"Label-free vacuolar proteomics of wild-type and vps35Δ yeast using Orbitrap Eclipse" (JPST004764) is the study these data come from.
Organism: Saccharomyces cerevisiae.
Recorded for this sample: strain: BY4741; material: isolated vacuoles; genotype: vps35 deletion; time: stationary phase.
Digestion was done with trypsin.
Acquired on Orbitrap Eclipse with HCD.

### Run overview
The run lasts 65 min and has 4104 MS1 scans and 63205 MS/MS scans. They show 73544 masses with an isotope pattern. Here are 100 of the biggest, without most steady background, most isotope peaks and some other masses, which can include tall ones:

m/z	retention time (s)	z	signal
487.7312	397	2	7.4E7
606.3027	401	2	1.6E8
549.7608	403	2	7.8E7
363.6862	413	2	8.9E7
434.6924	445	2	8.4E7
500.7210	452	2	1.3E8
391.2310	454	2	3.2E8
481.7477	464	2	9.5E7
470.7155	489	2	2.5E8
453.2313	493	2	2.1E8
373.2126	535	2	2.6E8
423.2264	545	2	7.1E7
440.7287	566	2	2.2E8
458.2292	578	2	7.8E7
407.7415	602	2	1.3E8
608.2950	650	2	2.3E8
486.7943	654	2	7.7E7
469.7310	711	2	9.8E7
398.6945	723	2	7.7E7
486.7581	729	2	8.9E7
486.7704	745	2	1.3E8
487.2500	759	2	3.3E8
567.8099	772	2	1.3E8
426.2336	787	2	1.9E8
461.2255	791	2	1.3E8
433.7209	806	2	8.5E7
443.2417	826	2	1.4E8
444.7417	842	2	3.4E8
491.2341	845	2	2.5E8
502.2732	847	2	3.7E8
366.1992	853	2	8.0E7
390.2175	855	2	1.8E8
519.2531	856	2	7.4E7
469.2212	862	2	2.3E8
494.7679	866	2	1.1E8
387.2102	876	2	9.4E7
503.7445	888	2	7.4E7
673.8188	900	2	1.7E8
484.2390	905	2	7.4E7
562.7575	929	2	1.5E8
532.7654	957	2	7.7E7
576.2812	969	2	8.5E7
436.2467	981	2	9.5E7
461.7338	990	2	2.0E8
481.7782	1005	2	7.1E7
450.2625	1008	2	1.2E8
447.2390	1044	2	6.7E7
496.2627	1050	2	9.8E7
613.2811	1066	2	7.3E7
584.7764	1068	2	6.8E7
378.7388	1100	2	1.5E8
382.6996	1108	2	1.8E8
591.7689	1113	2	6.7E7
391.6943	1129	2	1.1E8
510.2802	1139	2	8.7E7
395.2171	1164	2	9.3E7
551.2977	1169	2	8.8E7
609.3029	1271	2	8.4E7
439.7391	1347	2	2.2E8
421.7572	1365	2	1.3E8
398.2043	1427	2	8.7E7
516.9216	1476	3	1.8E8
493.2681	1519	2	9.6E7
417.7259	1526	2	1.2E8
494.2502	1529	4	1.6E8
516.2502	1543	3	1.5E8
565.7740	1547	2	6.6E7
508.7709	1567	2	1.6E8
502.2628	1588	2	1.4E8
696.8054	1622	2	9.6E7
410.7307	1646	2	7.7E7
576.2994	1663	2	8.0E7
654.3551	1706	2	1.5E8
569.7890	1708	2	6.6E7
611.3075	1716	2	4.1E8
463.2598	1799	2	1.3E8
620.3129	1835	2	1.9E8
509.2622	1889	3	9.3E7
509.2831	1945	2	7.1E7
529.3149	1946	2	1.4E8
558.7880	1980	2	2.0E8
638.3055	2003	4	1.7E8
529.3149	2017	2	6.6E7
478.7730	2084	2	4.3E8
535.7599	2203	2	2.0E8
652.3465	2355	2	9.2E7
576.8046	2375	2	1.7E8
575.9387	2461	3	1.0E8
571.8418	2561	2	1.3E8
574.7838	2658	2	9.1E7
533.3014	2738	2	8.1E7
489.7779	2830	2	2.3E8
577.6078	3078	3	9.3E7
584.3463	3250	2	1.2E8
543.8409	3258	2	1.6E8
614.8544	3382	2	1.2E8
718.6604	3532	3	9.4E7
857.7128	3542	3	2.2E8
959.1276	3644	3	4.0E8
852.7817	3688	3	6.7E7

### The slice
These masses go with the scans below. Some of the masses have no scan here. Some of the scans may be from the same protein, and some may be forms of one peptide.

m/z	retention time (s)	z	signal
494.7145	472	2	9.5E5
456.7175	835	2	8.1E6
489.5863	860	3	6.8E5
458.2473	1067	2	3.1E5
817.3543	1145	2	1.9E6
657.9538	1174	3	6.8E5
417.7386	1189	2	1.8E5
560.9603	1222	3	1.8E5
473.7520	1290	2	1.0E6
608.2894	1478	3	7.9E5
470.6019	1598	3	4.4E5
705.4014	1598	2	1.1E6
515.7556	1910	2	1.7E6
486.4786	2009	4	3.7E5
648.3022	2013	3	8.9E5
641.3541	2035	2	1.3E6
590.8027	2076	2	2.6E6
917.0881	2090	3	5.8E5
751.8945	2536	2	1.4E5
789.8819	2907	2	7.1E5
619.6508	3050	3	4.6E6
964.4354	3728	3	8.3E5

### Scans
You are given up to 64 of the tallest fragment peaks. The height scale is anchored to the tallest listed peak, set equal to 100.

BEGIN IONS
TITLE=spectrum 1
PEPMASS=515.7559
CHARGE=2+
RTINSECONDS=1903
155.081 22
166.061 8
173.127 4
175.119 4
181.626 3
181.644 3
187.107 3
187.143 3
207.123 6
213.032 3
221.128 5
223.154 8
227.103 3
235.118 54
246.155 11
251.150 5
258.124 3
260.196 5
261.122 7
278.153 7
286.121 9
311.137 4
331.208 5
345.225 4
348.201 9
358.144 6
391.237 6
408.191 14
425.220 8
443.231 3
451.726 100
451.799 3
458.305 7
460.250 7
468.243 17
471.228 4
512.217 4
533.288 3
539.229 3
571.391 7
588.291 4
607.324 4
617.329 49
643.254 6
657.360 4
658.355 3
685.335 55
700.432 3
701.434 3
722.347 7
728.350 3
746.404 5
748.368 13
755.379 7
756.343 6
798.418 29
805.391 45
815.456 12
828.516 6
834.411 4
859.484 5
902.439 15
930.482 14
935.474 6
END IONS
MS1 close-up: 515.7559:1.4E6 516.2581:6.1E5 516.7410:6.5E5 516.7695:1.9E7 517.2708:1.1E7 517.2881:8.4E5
Ions assigned: {"y_2": 260.196, "y_3": 391.237, "y_5": 617.329, "y_6": 748.368, "y_7": 805.391, "y_8": 902.439, "y_8++": 451.726, "int PGM": 286.121, "int MPE": 358.144, "int PEML": 471.228, "int PGMPE": 512.217, "int PGMPEM": 643.254}
First choice: GAPGMPEMLK
Est. probability: 99%

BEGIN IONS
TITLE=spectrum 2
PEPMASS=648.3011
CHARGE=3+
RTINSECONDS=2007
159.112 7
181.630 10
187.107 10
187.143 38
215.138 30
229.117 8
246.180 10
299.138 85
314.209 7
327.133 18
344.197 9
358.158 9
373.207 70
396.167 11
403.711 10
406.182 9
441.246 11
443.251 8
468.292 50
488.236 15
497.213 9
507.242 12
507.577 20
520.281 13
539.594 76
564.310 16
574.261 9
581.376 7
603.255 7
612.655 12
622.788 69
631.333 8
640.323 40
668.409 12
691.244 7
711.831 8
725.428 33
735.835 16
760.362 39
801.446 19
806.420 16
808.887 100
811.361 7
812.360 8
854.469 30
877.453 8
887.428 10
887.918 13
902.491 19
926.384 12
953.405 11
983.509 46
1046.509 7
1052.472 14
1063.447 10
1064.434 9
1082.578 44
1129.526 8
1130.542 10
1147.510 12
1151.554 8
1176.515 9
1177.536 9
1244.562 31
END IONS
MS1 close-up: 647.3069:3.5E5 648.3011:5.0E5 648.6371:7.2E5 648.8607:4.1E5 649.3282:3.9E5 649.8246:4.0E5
Ions assigned: {"y_3": 373.207, "y_3++": 187.107, "y_4": 488.236, "y_5": 603.255, "y_7": 811.361, "y_7++": 406.182, "y_8": 926.384, "y_9": 1063.447, "y_10": 1176.515, "y_12++": 711.831, "y_13++": 760.362, "y_13+++": 507.242, "y_14++": 808.887, "y_14+++": 539.594, "b_2": 327.133, "a_2": 299.138, "int PFV": 344.197, "int PPFV": 441.246, "y_13+++ iso1": 507.577}
First choice: YYPPFVLHDAHDDPEK
Est. probability: 99%

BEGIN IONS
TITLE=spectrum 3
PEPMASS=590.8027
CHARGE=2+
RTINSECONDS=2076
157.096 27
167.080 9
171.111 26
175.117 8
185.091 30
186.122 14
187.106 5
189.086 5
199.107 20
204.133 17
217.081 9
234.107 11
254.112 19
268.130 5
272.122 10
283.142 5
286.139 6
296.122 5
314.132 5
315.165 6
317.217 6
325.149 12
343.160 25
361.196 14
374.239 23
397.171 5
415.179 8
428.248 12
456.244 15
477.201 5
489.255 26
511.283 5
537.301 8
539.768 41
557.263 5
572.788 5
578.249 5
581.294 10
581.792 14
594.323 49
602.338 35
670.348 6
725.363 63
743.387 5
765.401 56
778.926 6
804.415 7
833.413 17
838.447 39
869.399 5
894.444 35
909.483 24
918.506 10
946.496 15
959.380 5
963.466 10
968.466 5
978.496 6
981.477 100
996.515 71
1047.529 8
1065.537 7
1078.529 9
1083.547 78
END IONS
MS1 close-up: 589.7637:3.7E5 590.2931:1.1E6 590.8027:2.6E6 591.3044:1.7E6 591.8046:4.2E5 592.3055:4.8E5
Ions assigned: {"y_2": 204.133, "y_3": 317.217, "y_4": 374.239, "y_5": 537.301, "y_6": 594.323, "y_7": 725.363, "y_8": 838.447, "y_9": 909.483, "y_10": 996.515, "y_11": 1083.547, "b_2": 185.091, "b_3": 272.122, "b_4": 343.160, "b_5": 456.244, "y_2-H2O": 186.122, "y_2-NH3": 187.106, "y_10-H2O": 978.496, "y_11-H2O": 1065.537, "b_2-H2O": 167.080, "b_3-H2O": 254.112, "b_4-H2O": 325.149, "a_2": 157.096, "a_4": 315.165, "a_5": 428.248, "p-H2O++": 581.792, "int GL": 171.111}
First choice: PSSALMGYGLGK
Est. probability: 99%

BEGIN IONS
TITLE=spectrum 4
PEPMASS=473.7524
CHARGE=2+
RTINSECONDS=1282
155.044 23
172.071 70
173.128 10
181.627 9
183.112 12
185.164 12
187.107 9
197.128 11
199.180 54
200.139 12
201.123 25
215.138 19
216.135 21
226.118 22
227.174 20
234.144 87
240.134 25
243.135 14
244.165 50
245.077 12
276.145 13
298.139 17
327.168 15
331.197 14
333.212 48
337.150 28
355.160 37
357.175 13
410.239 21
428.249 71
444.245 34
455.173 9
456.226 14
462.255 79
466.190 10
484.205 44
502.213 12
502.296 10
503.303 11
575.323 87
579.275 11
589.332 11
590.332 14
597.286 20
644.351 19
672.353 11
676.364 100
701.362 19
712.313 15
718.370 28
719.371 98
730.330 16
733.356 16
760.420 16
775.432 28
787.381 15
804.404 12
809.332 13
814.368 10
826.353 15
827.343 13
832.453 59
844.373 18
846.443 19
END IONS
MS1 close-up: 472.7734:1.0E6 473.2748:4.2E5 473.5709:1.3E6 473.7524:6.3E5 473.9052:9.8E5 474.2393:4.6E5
Ions assigned: {"y_2": 244.165, "y_3": 331.197, "y_4": 428.249, "y_5": 575.323, "y_6": 676.364, "y_7": 775.432, "b_2": 172.071, "y_4-H2O": 410.239, "b_2-NH3": 155.044, "b_4-NH3": 355.160}
First choice: GNVTFPSPK
Est. probability: 99%

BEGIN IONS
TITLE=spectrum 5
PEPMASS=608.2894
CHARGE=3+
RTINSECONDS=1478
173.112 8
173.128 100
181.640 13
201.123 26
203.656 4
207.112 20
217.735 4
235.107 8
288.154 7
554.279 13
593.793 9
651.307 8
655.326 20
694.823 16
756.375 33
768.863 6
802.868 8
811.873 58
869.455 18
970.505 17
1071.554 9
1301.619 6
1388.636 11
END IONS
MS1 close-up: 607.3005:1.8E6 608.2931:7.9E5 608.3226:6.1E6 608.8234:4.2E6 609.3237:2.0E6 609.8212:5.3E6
Ions assigned: {"y_4": 554.279, "y_5": 655.326, "y_6": 756.375, "y_7": 869.455, "y_8": 970.505, "y_9": 1071.554, "y_10++": 593.793, "y_11++": 651.307, "y_12": 1388.636, "y_12++": 694.823, "y_14++": 811.873, "b_2": 201.123, "b_3": 288.154, "y_14-H2O++": 802.868, "a_2": 173.128, "int SF-CO": 207.112, "int SF": 235.107}
First choice: TVSFSDDTTLTTHQNR
Est. probability: 99%

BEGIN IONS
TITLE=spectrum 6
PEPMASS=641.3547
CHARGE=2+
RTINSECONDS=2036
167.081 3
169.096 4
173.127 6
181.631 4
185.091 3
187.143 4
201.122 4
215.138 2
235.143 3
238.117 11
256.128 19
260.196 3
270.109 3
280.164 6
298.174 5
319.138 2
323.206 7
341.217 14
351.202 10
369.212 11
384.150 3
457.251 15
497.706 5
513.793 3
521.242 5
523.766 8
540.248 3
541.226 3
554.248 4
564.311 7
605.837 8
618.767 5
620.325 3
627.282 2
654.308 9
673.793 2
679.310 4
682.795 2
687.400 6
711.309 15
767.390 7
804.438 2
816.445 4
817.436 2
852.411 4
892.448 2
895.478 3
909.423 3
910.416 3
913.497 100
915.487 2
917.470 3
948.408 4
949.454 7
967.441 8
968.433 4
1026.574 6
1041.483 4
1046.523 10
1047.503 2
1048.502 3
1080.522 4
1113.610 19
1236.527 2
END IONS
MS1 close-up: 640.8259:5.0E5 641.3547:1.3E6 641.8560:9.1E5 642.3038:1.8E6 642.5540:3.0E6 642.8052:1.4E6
Ions assigned: {"y_2": 260.196, "y_6": 687.400, "y_7": 816.445, "y_8": 913.497, "y_8++": 457.251, "y_9": 1026.574, "y_9++": 513.793, "y_10": 1113.610, "y_11++": 605.837, "b_2": 169.096, "b_3": 256.128, "b_4": 369.212, "b_9": 909.423, "y_8-H2O": 895.478, "b_3-H2O": 238.117, "b_4-H2O": 351.202, "a_4": 341.217, "int PS-H2O": 167.081, "int SL-CO": 173.127, "int PS": 185.091, "int SL": 201.122, "int PSL-H2O": 280.164, "int PSL": 298.174, "int PEGQE": 541.226, "int PEGQEI": 654.308}
First choice: APSLPEGQEIIK
Est. probability: 99%

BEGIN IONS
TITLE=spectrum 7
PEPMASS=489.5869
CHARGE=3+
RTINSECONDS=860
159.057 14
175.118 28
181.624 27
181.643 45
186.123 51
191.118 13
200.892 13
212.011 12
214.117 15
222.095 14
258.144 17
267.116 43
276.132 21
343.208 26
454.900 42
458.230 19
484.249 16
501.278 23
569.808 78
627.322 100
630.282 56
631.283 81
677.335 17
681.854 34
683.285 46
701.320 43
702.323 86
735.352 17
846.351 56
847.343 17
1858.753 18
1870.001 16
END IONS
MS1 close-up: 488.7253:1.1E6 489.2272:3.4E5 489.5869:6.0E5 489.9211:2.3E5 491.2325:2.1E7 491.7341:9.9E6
Ions assigned: {"y_1": 175.118, "y_8++": 501.278, "y_9++": 569.808, "y_10++": 627.322, "b_2": 214.117, "a_2": 186.123}
First choice: NVDHDRPPVYVR
Est. probability: 90%

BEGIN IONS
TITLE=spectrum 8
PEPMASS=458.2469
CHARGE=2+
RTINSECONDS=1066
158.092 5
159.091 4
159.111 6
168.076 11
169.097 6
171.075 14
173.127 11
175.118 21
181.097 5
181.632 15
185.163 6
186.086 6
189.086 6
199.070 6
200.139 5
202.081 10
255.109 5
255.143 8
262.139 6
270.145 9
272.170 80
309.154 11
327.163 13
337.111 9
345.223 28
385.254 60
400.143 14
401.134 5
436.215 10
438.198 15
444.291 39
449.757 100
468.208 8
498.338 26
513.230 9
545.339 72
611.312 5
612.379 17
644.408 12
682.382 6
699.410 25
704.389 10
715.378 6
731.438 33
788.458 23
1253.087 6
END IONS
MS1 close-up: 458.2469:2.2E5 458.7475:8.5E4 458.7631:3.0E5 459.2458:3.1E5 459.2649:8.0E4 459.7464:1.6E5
Ions assigned: {"y_1": 175.118, "y_2": 272.170, "y_3": 385.254, "y_4": 498.338, "y_5": 612.379, "y_6": 699.410, "y_1-NH3": 158.092, "y_2-NH3": 255.143, "y_6-NH3": 682.382, "b_2-H2O": 199.070, "b_4-H2O": 400.143, "b_5-H2O": 513.230, "a_2": 189.086}
First choice: ESSNILPR
Est. probability: 99%

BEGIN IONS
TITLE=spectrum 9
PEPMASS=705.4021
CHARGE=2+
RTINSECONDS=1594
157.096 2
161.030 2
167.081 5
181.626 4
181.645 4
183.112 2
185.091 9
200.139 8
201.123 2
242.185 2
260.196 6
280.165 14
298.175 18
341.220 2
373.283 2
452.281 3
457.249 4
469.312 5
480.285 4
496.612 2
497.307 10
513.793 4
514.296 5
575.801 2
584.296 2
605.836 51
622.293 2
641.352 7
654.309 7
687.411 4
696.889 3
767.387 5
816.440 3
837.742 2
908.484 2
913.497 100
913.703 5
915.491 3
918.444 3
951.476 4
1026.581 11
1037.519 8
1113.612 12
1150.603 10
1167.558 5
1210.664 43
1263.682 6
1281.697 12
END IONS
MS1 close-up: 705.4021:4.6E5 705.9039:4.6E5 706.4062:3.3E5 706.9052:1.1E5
Against scan 6, this peptide measures about 128.09 Da heavier. The peaks in common include that scan's y_6, y_7, y_8, y_8++, y_9, y_9++, y_10 and y_11++. Shifted by that mass: that scan's b_4 to 497.307 (b_5 here), b_9 to 1037.519 (b_10 here).
Ions assigned: {"y_2": 260.196, "y_3": 373.283, "y_6": 687.411, "y_7": 816.440, "y_8": 913.497, "y_8++": 457.249, "y_9": 1026.581, "y_9++": 513.793, "y_10": 1113.612, "y_11": 1210.664, "y_11++": 605.836, "y_12": 1281.697, "y_12++": 641.352, "b_2": 200.139, "b_5": 497.307, "b_9": 908.484, "b_10": 1037.519, "b_11": 1150.603, "b_11++": 575.801, "b_12": 1263.682, "y_2-H2O": 242.185, "b_2-NH3": 183.112, "b_3-NH3": 280.165, "b_5-NH3": 480.285, "a_5": 469.312, "p-NH3++": 696.889, "int PS-CO": 157.096, "int PS-H2O": 167.081, "int PS": 185.091, "int SL": 201.123, "int PSL": 298.175, "int PEGQEI": 654.309, "y_9++ iso1": 514.296}
First choice: KAPSLPEGQEIIK
Est. probability: 99%

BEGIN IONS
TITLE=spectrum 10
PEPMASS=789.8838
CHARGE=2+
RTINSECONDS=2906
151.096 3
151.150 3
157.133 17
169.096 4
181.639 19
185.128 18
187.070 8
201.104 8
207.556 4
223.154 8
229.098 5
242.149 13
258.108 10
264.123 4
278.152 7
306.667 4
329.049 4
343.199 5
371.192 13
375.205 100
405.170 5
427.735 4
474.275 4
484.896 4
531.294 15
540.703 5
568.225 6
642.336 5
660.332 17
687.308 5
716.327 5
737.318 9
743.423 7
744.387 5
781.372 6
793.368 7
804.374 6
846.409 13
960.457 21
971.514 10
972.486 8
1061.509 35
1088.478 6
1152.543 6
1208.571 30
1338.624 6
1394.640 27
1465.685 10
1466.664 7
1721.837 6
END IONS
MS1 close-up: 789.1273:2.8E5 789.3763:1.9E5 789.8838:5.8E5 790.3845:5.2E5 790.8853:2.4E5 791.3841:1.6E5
Ions assigned: {"y_2": 278.152, "y_3": 375.205, "y_4": 474.275, "y_5": 531.294, "y_6": 660.332, "y_7": 846.409, "y_8": 960.457, "y_9": 1061.509, "y_10": 1208.571, "y_12": 1394.640, "y_13": 1465.685, "b_2": 185.128, "b_3": 242.149, "b_4": 371.192, "y_6-H2O": 642.336, "b_7-NH3": 716.327, "b_10-NH3": 1088.478, "a_2": 157.133, "a_4": 343.199, "p-NH3++": 781.372, "int GE": 187.070, "int PM-CO": 201.104, "int PM": 229.098, "int AGE": 258.108}
First choice: IAGEFTNWEGVPMK
Est. probability: 99%

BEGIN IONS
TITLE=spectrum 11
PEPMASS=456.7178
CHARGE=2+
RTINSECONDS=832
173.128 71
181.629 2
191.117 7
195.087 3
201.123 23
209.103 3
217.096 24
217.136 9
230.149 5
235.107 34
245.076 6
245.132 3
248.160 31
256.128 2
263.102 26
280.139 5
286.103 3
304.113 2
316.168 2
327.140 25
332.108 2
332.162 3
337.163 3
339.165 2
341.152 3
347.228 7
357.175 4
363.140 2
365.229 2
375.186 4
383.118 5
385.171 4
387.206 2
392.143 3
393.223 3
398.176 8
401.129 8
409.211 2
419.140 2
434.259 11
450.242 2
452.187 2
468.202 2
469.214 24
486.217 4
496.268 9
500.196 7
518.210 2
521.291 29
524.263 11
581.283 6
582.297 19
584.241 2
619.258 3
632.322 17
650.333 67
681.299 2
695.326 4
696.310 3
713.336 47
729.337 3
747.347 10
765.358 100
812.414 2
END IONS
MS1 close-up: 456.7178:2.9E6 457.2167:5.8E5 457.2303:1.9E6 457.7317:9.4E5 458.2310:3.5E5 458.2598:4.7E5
Ions assigned: {"y_2": 248.160, "y_3": 347.228, "y_4": 434.259, "y_5": 521.291, "y_6": 650.333, "y_7": 765.358, "b_2": 263.102, "b_3": 392.143, "y_2-H2O": 230.149, "y_6-H2O": 632.322, "y_7-H2O": 747.347, "a_2": 235.107, "int VT-CO": 173.128, "int VT": 201.123, "int DE": 245.076, "int ESS-H2O": 286.103, "int ESS": 304.113, "int DES": 332.108, "int SSVT": 375.186, "int DESS": 419.140}
First choice: FDESSVTK
Est. probability: 99%

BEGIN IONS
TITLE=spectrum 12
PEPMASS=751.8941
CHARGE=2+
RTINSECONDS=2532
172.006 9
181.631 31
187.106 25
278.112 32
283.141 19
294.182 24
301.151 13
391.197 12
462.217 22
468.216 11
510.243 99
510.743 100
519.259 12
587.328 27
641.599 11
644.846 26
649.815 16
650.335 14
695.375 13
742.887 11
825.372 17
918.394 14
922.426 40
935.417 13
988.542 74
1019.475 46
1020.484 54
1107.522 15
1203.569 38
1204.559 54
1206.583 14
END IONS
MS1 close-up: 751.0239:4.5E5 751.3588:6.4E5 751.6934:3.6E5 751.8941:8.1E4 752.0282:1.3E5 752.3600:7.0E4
Ions assigned: none made
First choice: none found
Several fragments fit a peptide of similar m/z: YNIQNSNTLPSPPGFEGNSSK, 3+, precursor 751.02. Ions: b_2 278.112, b_3 391.197, b_4 519.259, y_8 825.372, y_9 922.426, b_8 935.417, y_10 1019.475, y_12 1203.569

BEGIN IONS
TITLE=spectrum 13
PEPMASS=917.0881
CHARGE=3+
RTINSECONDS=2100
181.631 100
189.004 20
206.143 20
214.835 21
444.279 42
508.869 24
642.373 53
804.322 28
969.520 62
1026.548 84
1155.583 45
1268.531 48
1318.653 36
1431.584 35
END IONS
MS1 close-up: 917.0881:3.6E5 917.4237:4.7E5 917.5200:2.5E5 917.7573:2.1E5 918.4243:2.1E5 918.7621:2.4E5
Ions assigned: {"y_4": 444.279, "y_6": 642.373, "y_9": 969.520, "y_10": 1026.548, "y_11": 1155.583, "y_12": 1318.653, "b_12": 1268.531}
First choice: TAHNTNENGSELYYEGPETPTPSLK
Est. probability: 90%

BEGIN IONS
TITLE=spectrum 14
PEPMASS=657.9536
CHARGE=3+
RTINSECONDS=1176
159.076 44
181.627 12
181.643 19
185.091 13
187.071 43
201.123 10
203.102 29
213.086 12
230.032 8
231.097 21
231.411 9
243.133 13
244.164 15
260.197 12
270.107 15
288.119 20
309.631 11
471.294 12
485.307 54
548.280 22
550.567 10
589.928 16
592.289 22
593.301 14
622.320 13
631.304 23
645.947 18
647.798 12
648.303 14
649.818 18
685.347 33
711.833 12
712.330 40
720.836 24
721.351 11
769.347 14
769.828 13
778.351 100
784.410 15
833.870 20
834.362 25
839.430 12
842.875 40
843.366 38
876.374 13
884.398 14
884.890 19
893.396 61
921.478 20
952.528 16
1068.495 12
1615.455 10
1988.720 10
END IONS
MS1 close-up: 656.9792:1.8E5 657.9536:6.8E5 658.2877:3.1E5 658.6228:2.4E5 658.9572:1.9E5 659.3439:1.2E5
Ions assigned: {"y_2": 260.197, "y_4": 548.280, "y_5": 685.347, "y_6": 784.410, "y_7": 921.478, "y_9++": 592.289, "y_11++": 720.836, "y_12++": 778.351, "y_13++": 842.875, "y_14++": 893.396, "b_2": 187.071, "b_3": 288.119, "y_10-H2O++": 647.798, "y_10-NH3++": 648.303, "y_11-H2O++": 711.833, "y_11-NH3++": 712.330, "y_12-H2O++": 769.347, "y_12-NH3++": 769.828, "y_13-H2O++": 833.870, "y_13-NH3++": 834.362, "y_14-H2O++": 884.398, "y_14-NH3++": 884.890, "b_3-H2O": 270.107, "a_2": 159.076, "int ET-CO": 203.102, "int ET-H2O": 213.086, "int ET": 231.097}
First choice: GETEDQEFDHVHC(cam)QLK
Est. probability: 99%

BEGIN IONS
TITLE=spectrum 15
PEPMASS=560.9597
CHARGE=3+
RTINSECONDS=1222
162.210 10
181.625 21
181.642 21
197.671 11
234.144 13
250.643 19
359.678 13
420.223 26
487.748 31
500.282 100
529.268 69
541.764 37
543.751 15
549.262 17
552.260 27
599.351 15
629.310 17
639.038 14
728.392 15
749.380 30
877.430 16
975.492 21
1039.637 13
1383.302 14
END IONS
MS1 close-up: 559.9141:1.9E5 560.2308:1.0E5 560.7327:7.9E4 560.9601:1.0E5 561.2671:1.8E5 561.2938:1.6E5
Ions assigned: {"y_4": 500.282, "y_4++": 250.643, "y_5": 599.351, "y_6": 728.392, "b_5": 629.310, "b_7++": 420.223, "b_9++": 541.764}
First choice: KYEHAPLNEVPVER
Est. probability: 90%

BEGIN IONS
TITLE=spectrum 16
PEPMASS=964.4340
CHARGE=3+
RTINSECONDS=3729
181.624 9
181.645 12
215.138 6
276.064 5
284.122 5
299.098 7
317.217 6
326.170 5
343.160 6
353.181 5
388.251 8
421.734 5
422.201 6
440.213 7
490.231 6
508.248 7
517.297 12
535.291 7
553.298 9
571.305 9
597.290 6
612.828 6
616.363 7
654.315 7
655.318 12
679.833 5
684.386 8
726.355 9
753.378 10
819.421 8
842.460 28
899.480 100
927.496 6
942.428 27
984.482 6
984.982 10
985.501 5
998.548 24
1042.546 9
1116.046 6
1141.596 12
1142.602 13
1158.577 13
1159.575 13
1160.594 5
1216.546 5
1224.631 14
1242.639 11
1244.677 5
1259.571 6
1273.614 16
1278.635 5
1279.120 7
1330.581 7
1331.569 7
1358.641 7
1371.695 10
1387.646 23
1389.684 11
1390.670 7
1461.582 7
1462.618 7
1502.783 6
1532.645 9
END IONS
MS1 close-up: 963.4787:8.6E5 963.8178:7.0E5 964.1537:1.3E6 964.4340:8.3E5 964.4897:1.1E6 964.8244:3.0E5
Ions assigned: {"y_4": 508.248, "y_5": 655.318, "y_6": 726.355, "y_8": 942.428, "y_11": 1330.581, "y_13": 1532.645, "b_12": 1259.571, "b_13": 1358.641}
First choice: KEISEDGADSLNVAMDC(cam)ISEAFGFER with an M+1 precursor
Est. probability: 90%

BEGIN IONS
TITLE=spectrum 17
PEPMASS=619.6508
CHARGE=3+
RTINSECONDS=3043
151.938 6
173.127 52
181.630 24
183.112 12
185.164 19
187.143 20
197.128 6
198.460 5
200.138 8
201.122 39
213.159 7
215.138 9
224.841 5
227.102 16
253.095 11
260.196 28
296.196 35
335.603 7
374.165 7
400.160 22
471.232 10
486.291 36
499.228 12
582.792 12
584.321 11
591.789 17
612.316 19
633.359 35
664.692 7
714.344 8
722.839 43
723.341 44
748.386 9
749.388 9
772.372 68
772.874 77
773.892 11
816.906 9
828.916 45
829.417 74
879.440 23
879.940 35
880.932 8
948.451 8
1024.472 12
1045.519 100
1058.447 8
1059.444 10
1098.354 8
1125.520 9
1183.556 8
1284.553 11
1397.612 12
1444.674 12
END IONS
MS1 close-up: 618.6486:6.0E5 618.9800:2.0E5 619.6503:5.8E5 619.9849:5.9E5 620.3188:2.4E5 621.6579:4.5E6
Ions assigned: {"y_2": 260.196, "y_4": 486.291, "y_5": 633.359, "y_6": 748.386, "y_9": 1045.519, "y_10++": 591.789, "y_12": 1444.674, "y_12++": 722.839, "y_13++": 772.372, "y_14++": 828.916, "y_15++": 879.440, "b_2": 201.122, "y_10-H2O++": 582.792, "b_2-H2O": 183.112, "b_3-H2O": 296.196, "a_2": 173.127, "int IV-CO": 185.164, "int TI-CO": 187.143, "int TI-H2O": 197.128, "int IV": 213.159, "int TI": 215.138, "int PE": 227.102, "int DH": 253.095, "int FDH": 400.160, "int VFDH": 499.228, "y_12++ iso1": 723.341, "y_13++ iso1": 772.874, "y_14++ iso1": 829.417, "y_15++ iso1": 879.940}
First choice: VTIVFDHPAEDFPELK
Est. probability: 99%

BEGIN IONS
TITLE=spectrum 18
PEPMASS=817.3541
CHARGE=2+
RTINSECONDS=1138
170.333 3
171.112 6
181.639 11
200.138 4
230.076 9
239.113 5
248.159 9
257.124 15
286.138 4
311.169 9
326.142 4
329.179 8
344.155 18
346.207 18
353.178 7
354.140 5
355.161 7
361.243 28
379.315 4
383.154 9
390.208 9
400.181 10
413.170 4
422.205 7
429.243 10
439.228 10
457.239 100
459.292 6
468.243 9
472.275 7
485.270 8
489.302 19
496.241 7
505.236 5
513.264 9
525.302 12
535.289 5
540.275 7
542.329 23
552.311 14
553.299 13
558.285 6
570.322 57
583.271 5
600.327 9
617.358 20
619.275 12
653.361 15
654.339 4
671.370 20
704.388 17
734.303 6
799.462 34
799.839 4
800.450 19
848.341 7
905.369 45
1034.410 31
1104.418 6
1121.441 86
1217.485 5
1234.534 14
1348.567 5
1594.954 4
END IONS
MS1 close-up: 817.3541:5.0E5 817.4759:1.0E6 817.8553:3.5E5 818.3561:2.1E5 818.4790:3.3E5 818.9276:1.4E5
Ions assigned: {"y_3": 390.208, "y_4": 505.236, "y_5": 619.275, "y_6": 734.303, "y_7": 848.341, "y_8": 905.369, "y_9": 1034.410, "y_10": 1121.441, "y_11": 1234.534, "y_12": 1348.567, "b_2": 171.112, "b_3": 286.138, "b_4": 400.181, "b_5": 513.264, "y_10-NH3": 1104.418, "b_4-NH3": 383.154, "b_5-NH3": 496.241, "b_6-NH3": 583.271, "a_5": 485.270}
First choice: GLDNLSEGNDNDNTR
Est. probability: 99%

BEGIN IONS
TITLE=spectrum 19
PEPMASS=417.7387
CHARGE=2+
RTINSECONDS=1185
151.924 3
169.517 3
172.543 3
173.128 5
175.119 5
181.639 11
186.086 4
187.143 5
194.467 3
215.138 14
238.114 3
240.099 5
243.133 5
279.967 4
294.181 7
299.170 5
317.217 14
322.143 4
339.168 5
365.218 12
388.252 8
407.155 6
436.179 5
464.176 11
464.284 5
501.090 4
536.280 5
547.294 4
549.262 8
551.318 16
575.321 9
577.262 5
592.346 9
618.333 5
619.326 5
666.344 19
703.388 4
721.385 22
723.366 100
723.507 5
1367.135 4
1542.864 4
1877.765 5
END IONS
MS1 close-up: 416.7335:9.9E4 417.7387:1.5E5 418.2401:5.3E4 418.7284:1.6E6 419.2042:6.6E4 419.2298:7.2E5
Ions assigned: {"y_2": 294.181, "y_3": 365.218, "y_4": 464.284, "y_5": 592.346, "y_6": 721.385, "b_2": 243.133, "y_5-NH3": 575.321, "a_2": 215.138, "int QVA": 299.170}
First choice: IEQVAFK
Est. probability: 99%

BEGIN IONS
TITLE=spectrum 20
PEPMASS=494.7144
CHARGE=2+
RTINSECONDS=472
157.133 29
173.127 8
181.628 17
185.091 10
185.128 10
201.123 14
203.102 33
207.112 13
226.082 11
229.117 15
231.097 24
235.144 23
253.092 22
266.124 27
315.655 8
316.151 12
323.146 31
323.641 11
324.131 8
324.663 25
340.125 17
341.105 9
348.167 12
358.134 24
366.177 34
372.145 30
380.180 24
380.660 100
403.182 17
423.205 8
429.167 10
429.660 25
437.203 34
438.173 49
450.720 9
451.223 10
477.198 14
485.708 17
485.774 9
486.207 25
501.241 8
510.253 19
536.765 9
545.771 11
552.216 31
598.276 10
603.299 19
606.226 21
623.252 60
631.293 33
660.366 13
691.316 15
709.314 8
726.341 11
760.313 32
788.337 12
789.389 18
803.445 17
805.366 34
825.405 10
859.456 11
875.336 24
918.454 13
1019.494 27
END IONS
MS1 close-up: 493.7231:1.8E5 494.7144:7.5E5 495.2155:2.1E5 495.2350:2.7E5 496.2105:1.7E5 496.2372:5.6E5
Ions assigned: none made
First choice: no peptide assigned

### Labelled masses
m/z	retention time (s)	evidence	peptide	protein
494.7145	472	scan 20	not assigned	-
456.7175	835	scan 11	FDESSVTK	UIP4
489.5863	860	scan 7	NVDHDRPPVYVR	GPI11
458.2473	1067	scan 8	ESSNILPR	YDR061W
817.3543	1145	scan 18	GLDNLSEGNDNDNTR	UIP4
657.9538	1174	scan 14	GETEDQEFDHVHC(cam)QLK	RGI2
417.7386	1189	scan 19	IEQVAFK	YDR061W
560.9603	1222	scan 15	KYEHAPLNEVPVER	UIP4
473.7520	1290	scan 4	GNVTFPSPK	UIP4
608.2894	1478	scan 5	TVSFSDDTTLTTHQNR	GPI11
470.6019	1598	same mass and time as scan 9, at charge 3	KAPSLPEGQEIIK	ILV3
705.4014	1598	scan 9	KAPSLPEGQEIIK	ILV3
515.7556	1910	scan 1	GAPGMPEMLK	ILV3
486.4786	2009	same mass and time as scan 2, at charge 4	YYPPFVLHDAHDDPEK	RGI2
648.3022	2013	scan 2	YYPPFVLHDAHDDPEK	RGI2
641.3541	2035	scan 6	APSLPEGQEIIK	ILV3
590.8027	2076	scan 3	PSSALMGYGLGK	ILV3
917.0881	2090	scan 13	TAHNTNENGSELYYEGPETPTPSLK	UIP4
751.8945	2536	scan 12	not assigned	-
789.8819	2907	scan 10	IAGEFTNWEGVPMK	UIP4
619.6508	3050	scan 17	VTIVFDHPAEDFPELK	UIP4
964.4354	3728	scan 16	KEISEDGADSLNVAMDC(cam)ISEAFGFER with an M+1 precursor	SGT2

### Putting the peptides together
- Scans 1, 3, 6 and 9: 4 peptides of Dihydroxy-acid dehydratase, mitochondrial (ILV3, P39522). These scans cover residues 381-393 and 468-489 of its 585 residues.
- Scans 2 and 14: 2 peptides of Respiratory growth induced protein 2 (RGI2, P40188). These scans cover residues 39-70 of its 164 residues.
- Scans 4, 10, 11, 13, 15, 17 and 18: 7 peptides of ULP1-interacting protein 4 (UIP4, Q08926). These scans cover residues 2-31, 43-50, 109-142, 162-175 and 200-214 of its 304 residues.
- Scans 5 and 7: 2 peptides of Glycosylphosphatidylinositol anchor biosynthesis protein 11 (GPI11, Q06636). These scans cover residues 14-29 and 33-44 of its 219 residues.
- Scans 8 and 19: 2 peptides of Uncharacterized ABC transporter ATP-binding protein YDR061W (YDR061W, Q12298). These scans cover residues 75-89 of its 539 residues.